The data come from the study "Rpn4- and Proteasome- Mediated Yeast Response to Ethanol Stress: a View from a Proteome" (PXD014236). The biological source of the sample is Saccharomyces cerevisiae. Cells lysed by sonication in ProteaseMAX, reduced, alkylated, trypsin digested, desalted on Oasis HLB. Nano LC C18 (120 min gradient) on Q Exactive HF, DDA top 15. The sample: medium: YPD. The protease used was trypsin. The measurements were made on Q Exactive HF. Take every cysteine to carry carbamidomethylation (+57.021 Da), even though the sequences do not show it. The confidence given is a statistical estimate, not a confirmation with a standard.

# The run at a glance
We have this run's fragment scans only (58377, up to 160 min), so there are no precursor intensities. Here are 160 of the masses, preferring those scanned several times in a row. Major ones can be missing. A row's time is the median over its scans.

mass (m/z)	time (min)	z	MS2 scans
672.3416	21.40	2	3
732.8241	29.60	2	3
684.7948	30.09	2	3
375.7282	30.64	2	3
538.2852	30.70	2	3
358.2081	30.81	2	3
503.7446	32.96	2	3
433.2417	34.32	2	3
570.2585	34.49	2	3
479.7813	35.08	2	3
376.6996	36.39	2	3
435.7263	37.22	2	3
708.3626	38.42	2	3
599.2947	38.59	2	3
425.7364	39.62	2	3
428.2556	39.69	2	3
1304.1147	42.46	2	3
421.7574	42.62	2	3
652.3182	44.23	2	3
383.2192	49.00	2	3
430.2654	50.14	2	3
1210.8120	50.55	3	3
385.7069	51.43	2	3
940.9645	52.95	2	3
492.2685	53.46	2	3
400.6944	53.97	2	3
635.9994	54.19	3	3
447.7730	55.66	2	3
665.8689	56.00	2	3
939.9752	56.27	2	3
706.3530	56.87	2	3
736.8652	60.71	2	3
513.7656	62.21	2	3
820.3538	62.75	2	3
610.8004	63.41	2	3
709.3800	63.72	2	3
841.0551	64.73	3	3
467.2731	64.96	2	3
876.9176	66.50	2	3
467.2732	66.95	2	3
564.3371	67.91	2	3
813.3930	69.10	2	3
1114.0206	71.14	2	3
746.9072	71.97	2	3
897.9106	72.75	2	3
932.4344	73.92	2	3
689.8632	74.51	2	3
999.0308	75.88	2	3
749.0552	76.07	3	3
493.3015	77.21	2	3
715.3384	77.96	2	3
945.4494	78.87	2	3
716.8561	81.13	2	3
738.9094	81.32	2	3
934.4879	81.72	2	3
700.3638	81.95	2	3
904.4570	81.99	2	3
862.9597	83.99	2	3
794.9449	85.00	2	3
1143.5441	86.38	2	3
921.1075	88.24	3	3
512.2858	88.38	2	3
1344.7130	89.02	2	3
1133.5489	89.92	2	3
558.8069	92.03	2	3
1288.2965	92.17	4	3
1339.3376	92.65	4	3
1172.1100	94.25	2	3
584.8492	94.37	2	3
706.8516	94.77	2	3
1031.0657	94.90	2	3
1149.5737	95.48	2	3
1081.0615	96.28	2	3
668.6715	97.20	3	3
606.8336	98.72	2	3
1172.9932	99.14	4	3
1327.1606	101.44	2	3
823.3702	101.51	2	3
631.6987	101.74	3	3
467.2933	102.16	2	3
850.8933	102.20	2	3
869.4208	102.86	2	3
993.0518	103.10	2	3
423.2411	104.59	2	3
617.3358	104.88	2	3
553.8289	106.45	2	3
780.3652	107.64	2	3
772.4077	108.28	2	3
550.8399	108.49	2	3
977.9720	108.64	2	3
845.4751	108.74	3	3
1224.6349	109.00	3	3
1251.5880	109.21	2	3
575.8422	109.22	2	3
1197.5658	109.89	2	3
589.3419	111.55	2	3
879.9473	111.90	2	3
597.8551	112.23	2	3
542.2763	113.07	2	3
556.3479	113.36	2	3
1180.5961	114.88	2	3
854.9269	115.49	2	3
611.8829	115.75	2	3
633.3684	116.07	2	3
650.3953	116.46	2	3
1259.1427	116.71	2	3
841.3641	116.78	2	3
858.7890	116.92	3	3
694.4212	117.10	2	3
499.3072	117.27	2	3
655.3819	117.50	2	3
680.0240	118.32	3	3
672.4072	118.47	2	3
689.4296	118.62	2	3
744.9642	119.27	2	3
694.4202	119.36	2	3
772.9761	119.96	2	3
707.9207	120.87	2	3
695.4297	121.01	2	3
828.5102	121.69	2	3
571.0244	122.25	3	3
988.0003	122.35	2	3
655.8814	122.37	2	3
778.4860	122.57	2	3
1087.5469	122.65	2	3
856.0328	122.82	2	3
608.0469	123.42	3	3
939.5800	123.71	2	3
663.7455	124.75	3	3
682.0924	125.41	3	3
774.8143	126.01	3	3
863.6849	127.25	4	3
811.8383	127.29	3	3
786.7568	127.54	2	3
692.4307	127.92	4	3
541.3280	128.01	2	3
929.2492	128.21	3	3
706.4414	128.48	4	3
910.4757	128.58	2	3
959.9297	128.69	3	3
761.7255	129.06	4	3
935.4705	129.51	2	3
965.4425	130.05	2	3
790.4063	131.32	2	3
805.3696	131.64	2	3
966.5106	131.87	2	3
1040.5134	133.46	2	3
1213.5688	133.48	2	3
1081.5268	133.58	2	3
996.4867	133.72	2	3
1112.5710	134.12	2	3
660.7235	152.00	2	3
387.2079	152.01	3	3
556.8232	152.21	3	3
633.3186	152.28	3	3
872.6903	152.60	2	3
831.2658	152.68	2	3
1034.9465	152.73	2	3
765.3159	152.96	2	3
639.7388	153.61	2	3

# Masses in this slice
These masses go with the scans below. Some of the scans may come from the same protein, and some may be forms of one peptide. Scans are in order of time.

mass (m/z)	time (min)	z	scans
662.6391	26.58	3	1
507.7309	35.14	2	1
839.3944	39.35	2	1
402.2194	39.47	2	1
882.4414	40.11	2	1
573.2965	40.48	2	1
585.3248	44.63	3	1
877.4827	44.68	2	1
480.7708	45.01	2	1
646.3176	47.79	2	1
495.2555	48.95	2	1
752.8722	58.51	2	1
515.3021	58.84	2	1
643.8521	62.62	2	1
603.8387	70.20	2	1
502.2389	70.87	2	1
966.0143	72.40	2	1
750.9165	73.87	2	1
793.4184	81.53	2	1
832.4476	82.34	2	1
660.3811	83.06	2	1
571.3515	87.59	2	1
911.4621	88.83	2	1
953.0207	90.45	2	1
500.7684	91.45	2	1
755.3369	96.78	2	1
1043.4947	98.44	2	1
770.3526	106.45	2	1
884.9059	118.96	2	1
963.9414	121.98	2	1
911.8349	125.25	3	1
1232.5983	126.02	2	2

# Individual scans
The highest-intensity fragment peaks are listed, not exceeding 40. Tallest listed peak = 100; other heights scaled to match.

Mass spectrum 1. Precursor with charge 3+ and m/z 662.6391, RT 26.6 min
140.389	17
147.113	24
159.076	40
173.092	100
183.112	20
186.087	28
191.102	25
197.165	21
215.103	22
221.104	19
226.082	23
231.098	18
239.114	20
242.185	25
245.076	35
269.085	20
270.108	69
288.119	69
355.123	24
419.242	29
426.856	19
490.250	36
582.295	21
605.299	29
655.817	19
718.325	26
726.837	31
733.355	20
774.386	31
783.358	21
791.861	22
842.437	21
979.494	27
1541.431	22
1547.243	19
Sequence: KLTQNQEHTEENEVDAT [90%]
Protein: Coatomer subunit beta (SEC26, P41810)
What each peak is:
mz,ion
173.092,y2-H2O
191.102,y2
242.185,b2
288.119,y3-H2O
490.250,b8 2+
605.299,b10 2+
718.325,b12-NH3 2+
726.837,b12 2+
842.437,b7
979.494,b8

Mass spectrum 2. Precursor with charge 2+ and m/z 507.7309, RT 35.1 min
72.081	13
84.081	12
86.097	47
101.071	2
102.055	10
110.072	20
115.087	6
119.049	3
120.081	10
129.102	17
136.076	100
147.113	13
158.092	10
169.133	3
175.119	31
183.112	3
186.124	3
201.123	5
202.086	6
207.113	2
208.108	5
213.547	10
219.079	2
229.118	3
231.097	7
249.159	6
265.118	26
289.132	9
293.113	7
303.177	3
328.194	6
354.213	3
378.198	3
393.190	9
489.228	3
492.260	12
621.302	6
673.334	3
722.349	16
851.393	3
Sequence: YETEVSMR [99%]
Protein: ATP-dependent 6-phosphofructokinase subunit beta (PFK2, P16862)
What each peak is:
mz,ion
72.081,immonium V
102.055,immonium E
136.076,immonium Y
158.092,y1-NH3
175.119,y1
201.123,int(EV-CO)
219.079,int(SM)
229.118,int(EV)
231.097,int(ET)
265.118,a2
289.132,y2-NH3
293.113,b2
393.190,y3
492.260,y4
621.302,y5
722.349,y6
851.393,y7

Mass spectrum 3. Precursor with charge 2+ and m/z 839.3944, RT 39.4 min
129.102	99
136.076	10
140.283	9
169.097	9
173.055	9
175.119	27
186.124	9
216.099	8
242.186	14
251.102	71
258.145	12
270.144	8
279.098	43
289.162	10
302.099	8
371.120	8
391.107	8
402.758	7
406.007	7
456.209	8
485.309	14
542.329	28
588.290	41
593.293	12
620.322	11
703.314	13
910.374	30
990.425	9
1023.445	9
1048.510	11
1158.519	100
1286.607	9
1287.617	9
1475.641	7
Sequence: DYIKPATADDEHFR [99%]
Protein: Coatomer subunit beta (SEC26, P41810)
What each peak is:
mz,ion
136.076,immonium Y
169.097,int(PA)
175.119,y1
242.186,int(IK)
251.102,a2
270.144,int(PAT)
279.098,b2
302.099,int(ADD)
456.209,int(PATAD)
588.290,y4
703.314,y5
990.425,y8
1158.519,y10
1286.607,y11
1287.617,y11 M+1

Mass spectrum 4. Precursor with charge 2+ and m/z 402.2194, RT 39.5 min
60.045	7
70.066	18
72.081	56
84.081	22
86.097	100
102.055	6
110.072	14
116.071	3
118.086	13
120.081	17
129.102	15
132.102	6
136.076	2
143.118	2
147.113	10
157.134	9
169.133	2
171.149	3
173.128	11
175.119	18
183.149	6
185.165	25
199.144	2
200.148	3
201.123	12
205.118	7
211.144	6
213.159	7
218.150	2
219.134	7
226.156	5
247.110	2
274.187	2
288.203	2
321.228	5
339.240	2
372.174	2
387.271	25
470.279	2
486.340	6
Sequence: KPLMESV [70%]
Protein: ATP-dependent 6-phosphofructokinase subunit beta (PFK2, P16862), if the peptide is right
What each peak is:
mz,ion
60.045,immonium S
70.066,immonium P
72.081,immonium V
84.081,immonium K-NH3
86.097,immonium L/I
102.055,immonium E
118.086,y1
183.149,int(PL-CO)
205.118,y2
211.144,int(PL)
226.156,b2
321.228,b3-H2O
339.240,b3
470.279,b4

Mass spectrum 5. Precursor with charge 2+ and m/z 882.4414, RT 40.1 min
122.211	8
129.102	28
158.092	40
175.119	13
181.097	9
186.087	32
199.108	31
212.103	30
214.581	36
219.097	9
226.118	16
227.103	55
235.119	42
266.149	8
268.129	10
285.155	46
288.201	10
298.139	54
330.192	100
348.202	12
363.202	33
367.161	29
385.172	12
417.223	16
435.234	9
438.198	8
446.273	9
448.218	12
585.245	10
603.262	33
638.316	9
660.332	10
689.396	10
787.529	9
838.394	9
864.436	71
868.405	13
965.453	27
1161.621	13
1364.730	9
Sequence: NAVSTKPTPPPAPEASAE [90%]
Protein: ATP-dependent 6-phosphofructokinase subunit beta (PFK2, P16862)
What each peak is:
mz,ion
158.092,a2
186.087,b2
219.097,y2
266.149,int(PPA)
268.129,b3-NH3
285.155,b3
298.139,int(APE)
363.202,int(PPPA)
385.172,int(PEAS)
585.245,y6-H2O
603.262,y6
868.405,y9
965.453,y10
1161.621,b12

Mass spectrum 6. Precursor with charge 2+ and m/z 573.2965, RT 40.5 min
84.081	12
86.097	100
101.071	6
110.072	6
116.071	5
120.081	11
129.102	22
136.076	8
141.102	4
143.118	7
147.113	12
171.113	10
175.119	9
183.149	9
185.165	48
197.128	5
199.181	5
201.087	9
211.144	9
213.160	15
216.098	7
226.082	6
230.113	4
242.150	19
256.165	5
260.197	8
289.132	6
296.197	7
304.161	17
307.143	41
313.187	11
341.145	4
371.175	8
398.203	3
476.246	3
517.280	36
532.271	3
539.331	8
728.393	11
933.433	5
Sequence: IVAETDPICK [70%]
Protein: Coatomer subunit beta (SEC26, P41810), if the peptide is right
What each peak is:
mz,ion
84.081,immonium K-NH3
86.097,immonium L/I
129.102,y1-H2O
143.118,int(VA-CO)
147.113,y1
171.113,int(VA)
183.149,int(PI-CO)
185.165,a2
201.087,int(AE)
211.144,int(PI)
213.160,b2
289.132,y2-H2O
307.143,y2
371.175,int(PIC)
517.280,y4
933.433,y8

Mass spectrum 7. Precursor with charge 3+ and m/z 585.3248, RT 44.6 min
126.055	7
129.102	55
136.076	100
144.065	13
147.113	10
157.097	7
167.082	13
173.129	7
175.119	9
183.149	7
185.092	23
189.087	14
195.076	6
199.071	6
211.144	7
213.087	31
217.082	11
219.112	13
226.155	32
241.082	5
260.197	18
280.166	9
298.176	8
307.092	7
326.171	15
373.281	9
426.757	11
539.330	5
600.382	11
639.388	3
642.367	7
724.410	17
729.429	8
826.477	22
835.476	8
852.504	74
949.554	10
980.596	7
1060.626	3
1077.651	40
Sequence: DTYPSLPKPLNRPQK [99%]
Protein: ATP-dependent 6-phosphofructokinase subunit beta (PFK2, P16862)
What each peak is:
mz,ion
129.102,y1-H2O
136.076,immonium Y
147.113,y1
157.097,int(PS-CO)
167.082,int(PS-H2O)
183.149,int(LP-CO)
185.092,int(PS)
189.087,a2
199.071,b2-H2O
211.144,int(LP)
217.082,b2
226.155,int(PK)
280.166,int(PSL-H2O)
298.176,int(PSL)
426.757,y7 2+
539.330,y9 2+
639.388,y11 2+
642.367,y5
835.476,y7-NH3
852.504,y7
980.596,y8
1060.626,y9-NH3
1077.651,y9

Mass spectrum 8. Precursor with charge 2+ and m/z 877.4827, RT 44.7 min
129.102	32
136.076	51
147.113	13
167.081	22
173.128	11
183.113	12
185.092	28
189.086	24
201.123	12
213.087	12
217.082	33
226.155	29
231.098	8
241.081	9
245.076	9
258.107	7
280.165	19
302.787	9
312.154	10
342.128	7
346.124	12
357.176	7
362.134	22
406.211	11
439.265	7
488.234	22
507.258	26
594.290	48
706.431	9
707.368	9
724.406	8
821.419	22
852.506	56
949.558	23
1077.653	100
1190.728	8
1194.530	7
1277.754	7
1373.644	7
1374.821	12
Same neutral mass as scan 7, at another charge and at about the same time. The peaks in common include that scan's b2, y1, y7 and y9.
Sequence: DTYPSLPKPLNRPQK [99%]
Protein: ATP-dependent 6-phosphofructokinase subunit beta (PFK2, P16862)
What each peak is:
mz,ion
129.102,y1-H2O
136.076,immonium Y
147.113,y1
167.081,int(PS-H2O)
173.128,int(SL-CO)
183.113,int(SL-H2O)
185.092,int(PS)
189.086,a2
201.123,int(SL)
217.082,b2
226.155,int(PK)
362.134,b3-H2O
706.431,int(PKPLNR)
852.506,y7
1077.653,y9
1190.728,y10
1374.821,y12

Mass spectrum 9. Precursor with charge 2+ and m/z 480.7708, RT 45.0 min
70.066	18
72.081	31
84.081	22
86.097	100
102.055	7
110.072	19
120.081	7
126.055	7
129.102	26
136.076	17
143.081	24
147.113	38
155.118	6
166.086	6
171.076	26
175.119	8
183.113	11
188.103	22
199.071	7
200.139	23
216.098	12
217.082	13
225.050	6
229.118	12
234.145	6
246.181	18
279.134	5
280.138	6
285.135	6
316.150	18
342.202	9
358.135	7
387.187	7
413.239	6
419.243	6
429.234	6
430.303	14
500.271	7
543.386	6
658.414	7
Sequence: NTSDILAVK [99%]
Protein: ATP-dependent 6-phosphofructokinase subunit beta (PFK2, P16862)
What each peak is:
mz,ion
72.081,immonium V
84.081,immonium K-NH3
86.097,immonium L/I
129.102,y1-H2O
147.113,y1
188.103,a2
199.071,b2-NH3
216.098,b2
229.118,int(DI)
246.181,y2
316.150,int(SDI)
342.202,int(DIL)
413.239,int(DILA)
429.234,int(SDIL)
430.303,y4
543.386,y5
658.414,y6

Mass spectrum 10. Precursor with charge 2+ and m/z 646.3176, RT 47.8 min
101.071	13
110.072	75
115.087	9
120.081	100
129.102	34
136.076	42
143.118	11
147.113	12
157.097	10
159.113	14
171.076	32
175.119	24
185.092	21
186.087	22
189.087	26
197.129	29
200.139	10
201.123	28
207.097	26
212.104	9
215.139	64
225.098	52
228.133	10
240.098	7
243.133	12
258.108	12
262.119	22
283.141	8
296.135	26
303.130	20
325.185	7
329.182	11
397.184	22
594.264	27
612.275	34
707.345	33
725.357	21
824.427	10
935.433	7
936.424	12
Sequence: SHATQSLVFNTS [99%]
Protein: ATP-dependent 6-phosphofructokinase subunit beta (PFK2, P16862)
What each peak is:
mz,ion
101.071,immonium Q
110.072,immonium H
120.081,immonium F
189.087,y2-H2O
201.123,int(SL)
207.097,y2
225.098,b2
262.119,int(FN)
296.135,b3
303.130,y3-H2O
329.182,int(QSL)
397.184,b4
594.264,b6-H2O
612.275,b6
707.345,b7-H2O
725.357,b7
824.427,b8

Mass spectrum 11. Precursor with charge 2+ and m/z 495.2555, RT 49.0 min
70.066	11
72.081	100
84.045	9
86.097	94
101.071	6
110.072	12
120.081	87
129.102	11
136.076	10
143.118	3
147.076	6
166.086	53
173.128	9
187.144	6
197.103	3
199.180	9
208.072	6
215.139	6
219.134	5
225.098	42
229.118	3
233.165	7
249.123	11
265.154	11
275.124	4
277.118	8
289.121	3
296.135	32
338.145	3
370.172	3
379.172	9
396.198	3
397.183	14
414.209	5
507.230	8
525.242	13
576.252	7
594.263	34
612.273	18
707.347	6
Compared with scan 10, this peptide measures about 302.12 Da lighter. The peaks in common include scan 10's b2, b3, b4 and b6.
Sequence: SHATQSLVF [99%]
Protein: ATP-dependent 6-phosphofructokinase subunit beta (PFK2, P16862)
What each peak is:
mz,ion
72.081,immonium V
84.045,immonium Q-NH3
86.097,immonium L/I
101.071,immonium Q
110.072,immonium H
120.081,immonium F
166.086,y1
197.103,a2
225.098,b2
265.154,y2
296.135,b3
379.172,b4-H2O
397.183,b4
507.230,b5-H2O
525.242,b5
594.263,b6-H2O
612.273,b6
707.347,b7-H2O

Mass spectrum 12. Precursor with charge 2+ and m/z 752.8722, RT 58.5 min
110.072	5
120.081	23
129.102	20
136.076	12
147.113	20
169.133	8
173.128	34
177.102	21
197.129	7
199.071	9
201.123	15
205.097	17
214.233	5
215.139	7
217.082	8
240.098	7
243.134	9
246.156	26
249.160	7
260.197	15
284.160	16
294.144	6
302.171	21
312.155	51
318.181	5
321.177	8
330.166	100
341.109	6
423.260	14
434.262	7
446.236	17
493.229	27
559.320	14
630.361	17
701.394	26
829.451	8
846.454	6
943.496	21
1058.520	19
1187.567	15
Sequence: GFIEDNQAAIAEAR [99%]
Protein: a variant or close relative of ATP-dependent 6-phosphofructokinase subunit beta (PFK2, P16862)
What each peak is:
mz,ion
120.081,immonium F
177.102,a2
205.097,b2
246.156,y2
318.181,b3
446.236,y4
559.320,y5
630.361,y6
701.394,y7
829.451,y8
943.496,y9
1058.520,y10
1187.567,y11

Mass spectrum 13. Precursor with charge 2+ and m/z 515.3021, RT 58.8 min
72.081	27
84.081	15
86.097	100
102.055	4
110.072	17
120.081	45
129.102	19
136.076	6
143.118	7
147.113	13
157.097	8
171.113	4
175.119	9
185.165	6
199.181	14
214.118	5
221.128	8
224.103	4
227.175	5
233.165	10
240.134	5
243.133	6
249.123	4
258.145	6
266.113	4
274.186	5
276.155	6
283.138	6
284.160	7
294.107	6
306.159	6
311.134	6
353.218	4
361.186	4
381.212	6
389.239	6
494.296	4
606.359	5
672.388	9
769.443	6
Sequence: IFPPSVIEK [99%]
Protein: Vesicular-fusion protein SEC18 (SEC18, P18759)
What each peak is:
mz,ion
72.081,immonium V
84.081,immonium K-NH3
86.097,immonium L/I
102.055,immonium E
120.081,immonium F
129.102,y1-H2O
147.113,y1
233.165,a2
243.133,int(IE)
258.145,y2-H2O
276.155,y2
284.160,int(PSV)
381.212,int(PPSV)
389.239,y3
494.296,int(PPSVI)
672.388,y6
769.443,y7

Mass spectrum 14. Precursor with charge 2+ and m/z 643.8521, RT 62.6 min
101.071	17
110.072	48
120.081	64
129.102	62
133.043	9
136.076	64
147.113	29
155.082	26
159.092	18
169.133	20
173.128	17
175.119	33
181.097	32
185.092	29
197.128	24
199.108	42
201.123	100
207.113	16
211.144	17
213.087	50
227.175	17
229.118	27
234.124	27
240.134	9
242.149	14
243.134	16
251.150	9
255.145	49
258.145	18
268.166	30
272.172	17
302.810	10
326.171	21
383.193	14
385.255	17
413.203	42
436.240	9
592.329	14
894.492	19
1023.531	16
Sequence: DPLGNVVGVTSTK [80%]
Protein: ATP-dependent 6-phosphofructokinase subunit beta (PFK2, P16862), if the peptide is right
What each peak is:
mz,ion
129.102,y1-H2O
147.113,y1
185.092,a2
213.087,b2
326.171,b3
383.193,b4
436.240,y4
592.329,y6

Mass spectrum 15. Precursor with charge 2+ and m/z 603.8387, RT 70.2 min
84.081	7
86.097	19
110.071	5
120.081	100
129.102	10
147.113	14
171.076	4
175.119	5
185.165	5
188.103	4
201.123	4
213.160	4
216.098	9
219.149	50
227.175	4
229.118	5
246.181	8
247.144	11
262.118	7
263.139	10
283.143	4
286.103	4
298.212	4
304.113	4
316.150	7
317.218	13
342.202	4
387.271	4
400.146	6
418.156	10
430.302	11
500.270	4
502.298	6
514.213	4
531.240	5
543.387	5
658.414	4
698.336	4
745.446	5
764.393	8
Compared with scan 9, the neutral mass is about 246.14 Da heavier. Shared peaks include that scan's y1, y2, y4, y5 and y6.
Sequence: VFNTSDILAVK [99%]
Protein: ATP-dependent 6-phosphofructokinase subunit beta (PFK2, P16862)
What each peak is:
mz,ion
84.081,immonium K-NH3
86.097,immonium L/I
120.081,immonium F
129.102,y1-H2O
147.113,y1
188.103,int(NT-CO)
201.123,int(DI-CO)
216.098,int(NT)
219.149,a2
227.175,int(IL)
229.118,int(DI)
246.181,y2
247.144,b2
262.118,int(FN)
286.103,int(TSD-H2O)
298.212,int(ILA)
304.113,int(TSD)
316.150,int(SDI)
317.218,y3
342.202,int(DIL)
418.156,int(NTSD)
430.302,y4
543.387,y5
658.414,y6
745.446,y7

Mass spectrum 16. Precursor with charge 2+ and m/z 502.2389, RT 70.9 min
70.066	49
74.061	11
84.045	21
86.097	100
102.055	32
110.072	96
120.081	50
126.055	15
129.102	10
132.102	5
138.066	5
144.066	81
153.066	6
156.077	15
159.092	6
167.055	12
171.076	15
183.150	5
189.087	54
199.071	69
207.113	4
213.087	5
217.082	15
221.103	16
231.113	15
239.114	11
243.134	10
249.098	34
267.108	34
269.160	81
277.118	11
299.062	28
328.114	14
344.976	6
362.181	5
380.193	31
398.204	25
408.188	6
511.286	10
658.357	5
Sequence: DTEFIEHL [99%]
Protein: ATP-dependent 6-phosphofructokinase subunit beta (PFK2, P16862)
What each peak is:
mz,ion
74.061,immonium T
84.045,immonium E-H2O
86.097,immonium L/I
102.055,immonium E
110.072,immonium H
120.081,immonium F
132.102,y1
189.087,a2
199.071,b2-H2O
217.082,b2
239.114,int(EH-CO)
243.134,int(IE)
249.098,int(EH-H2O)
267.108,int(EH)
269.160,y2
277.118,int(EF)
328.114,b3-H2O
380.193,y3-H2O
398.204,y3
511.286,y4
658.357,y5

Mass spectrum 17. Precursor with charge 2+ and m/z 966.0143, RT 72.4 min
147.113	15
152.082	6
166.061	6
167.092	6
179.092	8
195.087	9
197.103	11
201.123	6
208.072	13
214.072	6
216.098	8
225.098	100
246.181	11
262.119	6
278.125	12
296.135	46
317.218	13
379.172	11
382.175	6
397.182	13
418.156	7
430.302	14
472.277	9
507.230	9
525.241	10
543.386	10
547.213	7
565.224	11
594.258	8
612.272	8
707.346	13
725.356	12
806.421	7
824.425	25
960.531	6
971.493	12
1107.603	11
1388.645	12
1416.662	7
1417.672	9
Relative to scan 10, the neutral mass is about 639.39 Da heavier. Recurring here: that scan's b2, b3, b4, b6, b7 and b8.
Sequence: SHATQSLVFNTSDILAVK [99%]
Protein: ATP-dependent 6-phosphofructokinase subunit beta (PFK2, P16862)
What each peak is:
mz,ion
147.113,y1
197.103,a2
201.123,int(SL)
216.098,int(QS)
225.098,b2
246.181,y2
262.119,int(FN)
278.125,b3-H2O
296.135,b3
317.218,y3
379.172,b4-H2O
397.182,b4
418.156,int(NTSD)
430.302,y4
507.230,b5-H2O
525.241,b5
543.386,y5
594.258,b6-H2O
612.272,b6
707.346,b7-H2O
725.356,b7
806.421,b8-H2O
824.425,b8
960.531,y9
971.493,b9
1107.603,y10
1388.645,b13

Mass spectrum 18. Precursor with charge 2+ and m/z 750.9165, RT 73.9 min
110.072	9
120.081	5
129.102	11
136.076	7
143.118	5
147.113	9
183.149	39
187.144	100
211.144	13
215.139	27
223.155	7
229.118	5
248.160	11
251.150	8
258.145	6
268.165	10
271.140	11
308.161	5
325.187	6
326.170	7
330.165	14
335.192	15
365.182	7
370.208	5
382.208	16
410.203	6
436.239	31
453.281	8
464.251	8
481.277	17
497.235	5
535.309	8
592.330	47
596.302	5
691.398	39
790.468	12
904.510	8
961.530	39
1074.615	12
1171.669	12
Sequence: TLDPLGNVVGVTSTK [99%]
Protein: ATP-dependent 6-phosphofructokinase subunit beta (PFK2, P16862)
What each peak is:
mz,ion
129.102,y1-H2O
147.113,y1
183.149,int(PL-CO)
187.144,a2
211.144,int(PL)
215.139,b2
229.118,int(LD)
248.160,y2
258.145,int(GVT)
268.165,int(PLG)
271.140,int(GNV)
326.170,int(LDP)
330.165,b3
335.192,y3
370.208,int(GNVV)
382.208,int(PLGN)
436.239,y4
481.277,int(PLGNV)
535.309,y5
592.330,y6
691.398,y7
790.468,y8
904.510,y9
961.530,y10
1074.615,y11
1171.669,y12

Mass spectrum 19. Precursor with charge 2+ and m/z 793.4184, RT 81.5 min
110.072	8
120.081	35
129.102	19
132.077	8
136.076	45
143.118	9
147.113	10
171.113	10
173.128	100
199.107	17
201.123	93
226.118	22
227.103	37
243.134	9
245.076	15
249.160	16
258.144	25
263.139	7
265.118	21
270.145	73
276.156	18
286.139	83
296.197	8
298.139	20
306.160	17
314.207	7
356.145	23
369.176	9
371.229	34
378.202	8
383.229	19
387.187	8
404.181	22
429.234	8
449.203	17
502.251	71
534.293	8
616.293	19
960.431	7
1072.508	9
Sequence: SISILLDEVNPEEK [90%]
Protein: Coatomer subunit beta (SEC26, P41810)
What each peak is:
mz,ion
129.102,y1-H2O
147.113,y1
173.128,a2
199.107,int(PE-CO)
201.123,b2
227.103,int(PE)
245.076,int(DE)
258.144,y2-H2O
270.145,b3-H2O
276.156,y2
296.197,int(ISI-H2O)
314.207,int(ISI)
356.145,int(PEE)
383.229,b4-H2O
387.187,y3-H2O
502.251,y4
616.293,y5
1072.508,y9

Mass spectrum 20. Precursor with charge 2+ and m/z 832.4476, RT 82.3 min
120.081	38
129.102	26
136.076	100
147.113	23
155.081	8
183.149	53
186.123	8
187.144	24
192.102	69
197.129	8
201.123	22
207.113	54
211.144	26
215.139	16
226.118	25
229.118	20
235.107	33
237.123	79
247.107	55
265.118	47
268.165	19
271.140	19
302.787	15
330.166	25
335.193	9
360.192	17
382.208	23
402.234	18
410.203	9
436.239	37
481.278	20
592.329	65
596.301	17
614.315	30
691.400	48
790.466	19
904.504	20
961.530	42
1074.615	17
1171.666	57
Against scan 18, the neutral mass is about 163.06 Da heavier. The peaks in common include that scan's y4, y6, y7, y8, y9, y10, y11 and y12.
Sequence: YTLDPLGNVVGVTSTK [99%]
Protein: ATP-dependent 6-phosphofructokinase subunit beta (PFK2, P16862)
What each peak is:
mz,ion
129.102,y1-H2O
136.076,immonium Y
147.113,y1
183.149,int(PL-CO)
187.144,int(TL-CO)
197.129,int(TL-H2O)
201.123,int(VT)
211.144,int(PL)
215.139,int(TL)
229.118,int(LD)
237.123,a2
247.107,b2-H2O
265.118,b2
268.165,int(PLG)
271.140,int(GNV)
330.166,int(TLD)
335.193,y3
360.192,b3-H2O
382.208,int(PLGN)
436.239,y4
481.278,int(PLGNV)
592.329,y6
691.400,y7
790.466,y8
904.504,y9
961.530,y10
1074.615,y11
1171.666,y12

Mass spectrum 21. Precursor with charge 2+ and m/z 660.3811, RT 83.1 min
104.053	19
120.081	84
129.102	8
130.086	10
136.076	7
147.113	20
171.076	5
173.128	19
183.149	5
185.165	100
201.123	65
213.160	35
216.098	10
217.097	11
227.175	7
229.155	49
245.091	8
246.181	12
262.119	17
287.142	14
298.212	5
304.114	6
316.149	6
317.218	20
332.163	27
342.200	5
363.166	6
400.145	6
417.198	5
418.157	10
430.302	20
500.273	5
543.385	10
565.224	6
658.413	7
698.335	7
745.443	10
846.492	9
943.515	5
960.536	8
Relative to scan 15, the neutral mass is about 113.08 Da heavier. The peaks in common include that scan's y1, y2, y3, y4, y5, y6 and y7.
Sequence: LVFNTSDILAVK [99%]
Protein: ATP-dependent 6-phosphofructokinase subunit beta (PFK2, P16862)
What each peak is:
mz,ion
120.081,immonium F
129.102,y1-H2O
130.086,y1-NH3
147.113,y1
185.165,a2
213.160,b2
216.098,int(NT)
227.175,int(IL)
229.155,y2-NH3
246.181,y2
262.119,int(FN)
298.212,int(ILA)
304.114,int(TSD)
316.149,int(SDI)
317.218,y3
342.200,int(DIL)
363.166,int(FNT)
417.198,int(TSDI)
418.157,int(NTSD)
430.302,y4
543.385,y5
658.413,y6
745.443,y7
846.492,y8
943.515,y9-NH3
960.536,y9

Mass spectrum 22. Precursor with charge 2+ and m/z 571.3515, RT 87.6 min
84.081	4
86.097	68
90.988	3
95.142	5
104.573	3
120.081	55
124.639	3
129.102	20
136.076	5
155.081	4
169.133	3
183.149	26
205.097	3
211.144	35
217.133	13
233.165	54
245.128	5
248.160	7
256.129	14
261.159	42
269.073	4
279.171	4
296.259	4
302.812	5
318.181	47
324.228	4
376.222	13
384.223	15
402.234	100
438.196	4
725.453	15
Sequence: LFGVPLIPGTK [98%]
Protein: Delta-aminolevulinic acid dehydratase (HEM2, P05373)
What each peak is:
mz,ion
84.081,immonium K-NH3
86.097,immonium L/I
120.081,immonium F
129.102,y1-H2O
155.081,int(PG)
183.149,int(PL-CO)
205.097,int(FG)
211.144,int(PL)
233.165,a2
248.160,y2
256.129,int(PGT)
261.159,b2
318.181,b3
324.228,int(PLI)
384.223,y4-H2O
402.234,y4
725.453,y7

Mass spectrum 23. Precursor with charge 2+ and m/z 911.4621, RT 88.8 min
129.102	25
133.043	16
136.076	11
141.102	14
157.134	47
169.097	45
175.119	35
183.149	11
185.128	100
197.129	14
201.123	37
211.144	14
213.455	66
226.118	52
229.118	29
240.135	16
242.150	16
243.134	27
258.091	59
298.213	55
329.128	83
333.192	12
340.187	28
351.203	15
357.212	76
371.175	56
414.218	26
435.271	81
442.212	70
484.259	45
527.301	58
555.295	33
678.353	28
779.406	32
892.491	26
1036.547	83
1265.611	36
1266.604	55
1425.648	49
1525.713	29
Sequence: ALIVCGGDGSLTGADLFR [99%]
Protein: ATP-dependent 6-phosphofructokinase subunit beta (PFK2, P16862)
What each peak is:
mz,ion
133.043,immonium C(cam)
157.134,a2
175.119,y1
185.128,b2
298.213,b3
435.271,y3
678.353,y6
779.406,y7
892.491,y8
1036.547,y10
1265.611,y13
1266.604,y13 M+1
1425.648,y14

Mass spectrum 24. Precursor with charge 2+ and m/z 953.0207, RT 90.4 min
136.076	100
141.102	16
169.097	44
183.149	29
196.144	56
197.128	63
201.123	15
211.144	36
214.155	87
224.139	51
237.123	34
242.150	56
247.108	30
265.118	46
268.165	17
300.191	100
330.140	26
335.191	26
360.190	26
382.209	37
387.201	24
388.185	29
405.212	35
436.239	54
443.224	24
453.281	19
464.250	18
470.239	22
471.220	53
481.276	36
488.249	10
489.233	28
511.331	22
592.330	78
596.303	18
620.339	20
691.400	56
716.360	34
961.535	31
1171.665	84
Compared with scan 20, the neutral mass is about 241.15 Da heavier. Recurring here: scan 20's y3, y4, y6, y7, y10 and y12.
Sequence: QLYTLDPLGNVVGVTSTK [90%]
Protein: ATP-dependent 6-phosphofructokinase subunit beta (PFK2, P16862)
What each peak is:
mz,ion
136.076,immonium Y
183.149,int(PL-CO)
201.123,int(VT)
211.144,int(PL)
214.155,a2
224.139,b2-H2O
237.123,int(YT-CO)
242.150,b2
247.108,int(YT-H2O)
265.118,int(YT)
268.165,int(PLG)
335.191,y3
382.209,int(PLGN)
387.201,b3-H2O
388.185,b3-NH3
405.212,b3
436.239,y4
481.276,y10 2+
488.249,b4-H2O
489.233,b4-NH3
592.330,y6
691.400,y7
716.360,b6-H2O
961.535,y10
1171.665,y12

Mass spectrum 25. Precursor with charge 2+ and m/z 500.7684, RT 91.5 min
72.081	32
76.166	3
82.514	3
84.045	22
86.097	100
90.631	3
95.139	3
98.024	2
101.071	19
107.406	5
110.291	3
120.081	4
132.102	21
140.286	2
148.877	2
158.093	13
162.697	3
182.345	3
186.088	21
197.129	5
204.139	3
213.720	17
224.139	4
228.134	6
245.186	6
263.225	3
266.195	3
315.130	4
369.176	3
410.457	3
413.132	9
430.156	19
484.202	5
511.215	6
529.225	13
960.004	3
Sequence: NAEDVVQLL [99%]
Protein: Coatomer subunit beta (SEC26, P41810)
What each peak is:
mz,ion
72.081,immonium V
84.045,immonium E-H2O
86.097,immonium L/I
101.071,immonium Q
132.102,y1
158.093,a2
186.088,b2
228.134,int(VQ)
245.186,y2
315.130,b3
413.132,b4-NH3
430.156,b4
511.215,b5-H2O
529.225,b5

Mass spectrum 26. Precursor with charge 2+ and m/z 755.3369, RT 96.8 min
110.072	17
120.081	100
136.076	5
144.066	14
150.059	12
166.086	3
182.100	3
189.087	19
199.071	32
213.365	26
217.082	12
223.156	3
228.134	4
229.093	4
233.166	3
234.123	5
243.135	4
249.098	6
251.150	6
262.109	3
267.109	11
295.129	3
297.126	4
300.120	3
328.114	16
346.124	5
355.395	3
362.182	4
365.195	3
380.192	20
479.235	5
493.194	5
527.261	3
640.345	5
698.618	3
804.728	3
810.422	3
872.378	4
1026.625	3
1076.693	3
Sequence: DTEFIEHLNNFM [99%]
Protein: ATP-dependent 6-phosphofructokinase subunit beta (PFK2, P16862)
What each peak is:
mz,ion
110.072,immonium H
120.081,immonium F
150.059,y1
189.087,a2
199.071,b2-H2O
217.082,b2
223.156,int(HL-CO)
228.134,int(LN)
229.093,int(NN)
243.135,int(IE)
249.098,int(EH-H2O)
251.150,int(HL)
267.109,int(EH)
297.126,y2
328.114,b3-H2O
346.124,b3
362.182,int(IEH-H2O)
365.195,int(HLN)
380.192,int(IEH)
479.235,int(HLNN)
493.194,b4
527.261,int(FIEH)
872.378,b7

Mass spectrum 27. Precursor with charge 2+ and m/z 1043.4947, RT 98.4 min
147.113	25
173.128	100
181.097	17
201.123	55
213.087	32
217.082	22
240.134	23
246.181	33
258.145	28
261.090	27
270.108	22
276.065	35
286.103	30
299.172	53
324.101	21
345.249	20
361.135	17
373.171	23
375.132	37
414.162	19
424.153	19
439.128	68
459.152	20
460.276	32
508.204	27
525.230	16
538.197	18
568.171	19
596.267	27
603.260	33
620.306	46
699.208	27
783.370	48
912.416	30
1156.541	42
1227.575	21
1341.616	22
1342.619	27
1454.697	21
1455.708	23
Sequence: SLGSDTALNALMEYCDVVK [98%]
Protein: ATP-dependent 6-phosphofructokinase subunit beta (PFK2, P16862)
What each peak is:
mz,ion
147.113,y1
173.128,a2
201.123,b2
217.082,int(DT)
240.134,b3-H2O
246.181,y2
258.145,b3
261.090,int(ME)
276.065,int(CD)
299.172,int(ALN)
324.101,int(YC)
345.249,y3
361.135,int(GSDT)
373.171,int(LGSD)
375.132,int(CDV)
424.153,int(MEY)
439.128,int(YCD)
460.276,y4
538.197,int(YCDV)
568.171,int(EYCD)
620.306,y5
783.370,y6
912.416,y7
1156.541,y9
1227.575,y10
1341.616,y11
1342.619,y11 M+1
1454.697,y12
1455.708,y12 M+1

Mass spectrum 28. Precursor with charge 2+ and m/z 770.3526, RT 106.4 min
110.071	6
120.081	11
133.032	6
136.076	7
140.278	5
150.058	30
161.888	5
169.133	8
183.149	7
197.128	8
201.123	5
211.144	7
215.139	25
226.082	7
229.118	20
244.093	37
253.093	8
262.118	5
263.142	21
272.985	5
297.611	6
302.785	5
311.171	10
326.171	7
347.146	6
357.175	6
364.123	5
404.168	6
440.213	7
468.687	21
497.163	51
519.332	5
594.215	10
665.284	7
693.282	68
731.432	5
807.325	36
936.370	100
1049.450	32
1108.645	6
Sequence: HDEDPVNELVELM [99%]
Protein: Vesicular-fusion protein SEC18 (SEC18, P18759)
What each peak is:
mz,ion
110.071,immonium H
150.058,y1
169.133,int(PV-CO)
197.128,int(PV)
201.123,int(VE-CO)
226.082,int(NE-H2O)
229.118,int(VE)
244.093,int(NE)
253.093,b2
263.142,y2
311.171,int(PVN)
347.146,b6 2+
357.175,int(NEL)
364.123,b3-H2O
404.168,b7 2+
440.213,int(PVNE)
468.687,b8 2+
497.163,b4
594.215,b5
665.284,a6
693.282,b6
807.325,b7
936.370,b8
1049.450,b9

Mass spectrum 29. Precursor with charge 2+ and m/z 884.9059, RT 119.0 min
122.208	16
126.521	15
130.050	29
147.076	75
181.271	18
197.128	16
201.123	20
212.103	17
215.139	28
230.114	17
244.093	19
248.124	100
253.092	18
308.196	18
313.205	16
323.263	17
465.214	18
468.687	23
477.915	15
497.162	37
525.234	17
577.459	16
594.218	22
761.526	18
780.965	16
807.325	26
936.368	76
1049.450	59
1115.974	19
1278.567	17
Compared with scan 28, the neutral mass is about 229.11 Da heavier. The peaks in common include that scan's b2, b4, b5, b7, b8, b8 2+ and b9.
Sequence: HDEDPVNELVELMTQ [99%]
Protein: Vesicular-fusion protein SEC18 (SEC18, P18759)
What each peak is:
mz,ion
130.050,y1-NH3
147.076,y1
197.128,int(PV)
230.114,y2-H2O
244.093,int(NE)
248.124,y2
253.092,b2
468.687,b8 2+
497.162,b4
525.234,b9 2+
594.218,b5
807.325,b7
936.368,b8
1049.450,b9

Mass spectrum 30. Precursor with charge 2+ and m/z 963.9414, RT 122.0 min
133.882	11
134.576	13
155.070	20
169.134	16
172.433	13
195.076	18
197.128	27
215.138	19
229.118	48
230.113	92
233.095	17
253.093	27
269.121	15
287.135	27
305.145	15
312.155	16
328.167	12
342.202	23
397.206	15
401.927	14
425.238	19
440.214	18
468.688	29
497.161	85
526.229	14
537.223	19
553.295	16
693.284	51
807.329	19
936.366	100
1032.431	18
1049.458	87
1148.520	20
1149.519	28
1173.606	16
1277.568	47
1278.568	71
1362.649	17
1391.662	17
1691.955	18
Compared with scan 29, the neutral mass is about 158.07 Da heavier. Recurring here: that scan's b2, b4, b7, b8, b8 2+ and b9. Moved by the same mass: scan 29's y1 to 305.145 (y3 here).
Sequence: HDEDPVNELVELMTQSA [99%]
Protein: Vesicular-fusion protein SEC18 (SEC18, P18759)
What each peak is:
mz,ion
169.134,int(PV-CO)
197.128,int(PV)
229.118,int(VE)
230.113,int(TQ)
233.095,int(MT)
253.093,b2
287.135,y3-H2O
305.145,y3
312.155,int(DPV)
342.202,int(ELV)
440.214,int(PVNE)
468.688,b8 2+
497.161,b4
553.295,int(PVNEL)
693.284,b6
807.329,b7
936.366,b8
1032.431,b9-NH3
1049.458,b9
1148.520,b10
1149.519,b10 M+1
1277.568,b11
1278.568,b11 M+1

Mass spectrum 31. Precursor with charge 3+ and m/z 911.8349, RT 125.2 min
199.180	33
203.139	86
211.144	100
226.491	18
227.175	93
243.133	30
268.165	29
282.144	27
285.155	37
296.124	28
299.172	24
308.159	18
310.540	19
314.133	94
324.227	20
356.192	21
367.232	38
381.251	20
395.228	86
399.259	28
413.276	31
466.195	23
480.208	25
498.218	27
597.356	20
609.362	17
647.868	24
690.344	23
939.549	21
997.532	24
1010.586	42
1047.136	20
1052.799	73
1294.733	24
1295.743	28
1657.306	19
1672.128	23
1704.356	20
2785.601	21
Sequence: ILATLQGLEAVNAVLESTPDTPSPLIA [90%]
Protein: ATP-dependent 6-phosphofructokinase subunit beta (PFK2, P16862)
What each peak is:
mz,ion
199.180,a2
203.139,y2
227.175,b2
282.144,int(PSP)
285.155,int(AVN)
296.124,int(TPD-H2O)
299.172,int(LQG)
314.133,int(TPD)
324.227,int(PLI)
356.192,int(AVNA)
381.251,b4-H2O
395.228,int(PSPL)
399.259,b4
413.276,y4
498.218,int(PDTPS)
597.356,y6
939.549,b9
1010.586,b10
1294.733,b13
1295.743,b13 M+1

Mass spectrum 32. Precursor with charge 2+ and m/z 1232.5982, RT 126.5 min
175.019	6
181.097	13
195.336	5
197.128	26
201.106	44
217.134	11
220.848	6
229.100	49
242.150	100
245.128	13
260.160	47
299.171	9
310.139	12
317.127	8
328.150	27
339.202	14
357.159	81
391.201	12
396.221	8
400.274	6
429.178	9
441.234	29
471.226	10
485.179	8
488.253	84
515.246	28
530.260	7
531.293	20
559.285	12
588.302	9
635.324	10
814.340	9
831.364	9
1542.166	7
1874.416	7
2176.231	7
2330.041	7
Sequence: DTLNAMNAPLQGYPTELFPMQL [90%]
Protein: ATP-dependent 6-phosphofructokinase subunit beta (PFK2, P16862)
What each peak is:
mz,ion
242.150,y2-H2O
260.160,y2
299.171,int(LNA)
310.139,int(PTE-H2O)
317.127,int(NAM)
328.150,int(PTE)
339.202,int(PLQ)
357.159,int(PMQ)
391.201,y3
396.221,int(NAPL)
441.234,int(PTEL)
471.226,y4-NH3
488.253,y4
515.246,b5
559.285,int(PLQGY)
588.302,int(PTELF)
635.324,y5
814.340,b8-NH3
831.364,b8

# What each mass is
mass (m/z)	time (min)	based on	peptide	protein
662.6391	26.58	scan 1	KLTQNQEHTEENEVDAT	SEC26
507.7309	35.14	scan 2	YETEVSMR	PFK2
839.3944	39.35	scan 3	DYIKPATADDEHFR	SEC26
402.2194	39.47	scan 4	KPLMESV (uncertain)	PFK2, if the peptide is right
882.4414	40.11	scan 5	NAVSTKPTPPPAPEASAE	PFK2
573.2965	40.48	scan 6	IVAETDPICK (uncertain)	SEC26, if the peptide is right
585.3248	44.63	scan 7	DTYPSLPKPLNRPQK	PFK2
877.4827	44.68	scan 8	DTYPSLPKPLNRPQK	PFK2
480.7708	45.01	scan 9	NTSDILAVK	PFK2
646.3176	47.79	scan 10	SHATQSLVFNTS	PFK2
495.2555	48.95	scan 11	SHATQSLVF	PFK2
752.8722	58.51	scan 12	GFIEDNQAAIAEAR	a variant or close relative of PFK2
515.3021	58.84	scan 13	IFPPSVIEK	SEC18
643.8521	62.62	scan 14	DPLGNVVGVTSTK (uncertain)	PFK2, if the peptide is right
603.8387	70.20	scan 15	VFNTSDILAVK	PFK2
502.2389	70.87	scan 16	DTEFIEHL	PFK2
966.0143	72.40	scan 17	SHATQSLVFNTSDILAVK	PFK2
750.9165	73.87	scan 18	TLDPLGNVVGVTSTK	PFK2
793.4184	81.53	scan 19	SISILLDEVNPEEK	SEC26
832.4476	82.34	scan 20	YTLDPLGNVVGVTSTK	PFK2
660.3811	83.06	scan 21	LVFNTSDILAVK	PFK2
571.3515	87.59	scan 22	LFGVPLIPGTK	HEM2
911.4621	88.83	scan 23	ALIVCGGDGSLTGADLFR	PFK2
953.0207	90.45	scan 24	QLYTLDPLGNVVGVTSTK	PFK2
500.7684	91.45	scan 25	NAEDVVQLL	SEC26
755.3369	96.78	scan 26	DTEFIEHLNNFM	PFK2
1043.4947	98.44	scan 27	SLGSDTALNALMEYCDVVK	PFK2
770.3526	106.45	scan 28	HDEDPVNELVELM	SEC18
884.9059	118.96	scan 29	HDEDPVNELVELMTQ	SEC18
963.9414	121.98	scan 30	HDEDPVNELVELMTQSA	SEC18
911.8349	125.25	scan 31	ILATLQGLEAVNAVLESTPDTPSPLIA	PFK2
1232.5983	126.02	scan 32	DTLNAMNAPLQGYPTELFPMQL	PFK2

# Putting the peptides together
- Scans 1, 3, 19 and 25: 4 peptides of Coatomer subunit beta (SEC26, P41810). These scans cover residues 353-361, 496-512, 626-639 and 844-857 of its 973 residues. Scan 6 may belong here too.
- Scans 2, 5, 7, 8, 9, 10, 11, 12, 15, 16, 17, 18, 20, 21, 23, 24, 26, 27, 31 and 32: 19 peptides of ATP-dependent 6-phosphofructokinase subunit beta (PFK2, P16862) or of its close relatives. Scans 4 and 14 may belong here too.
- Scans 13, 28, 29 and 30: 4 peptides of Vesicular-fusion protein SEC18 (SEC18, P18759). These scans cover residues 260-268 and 742-758 of its 758 residues.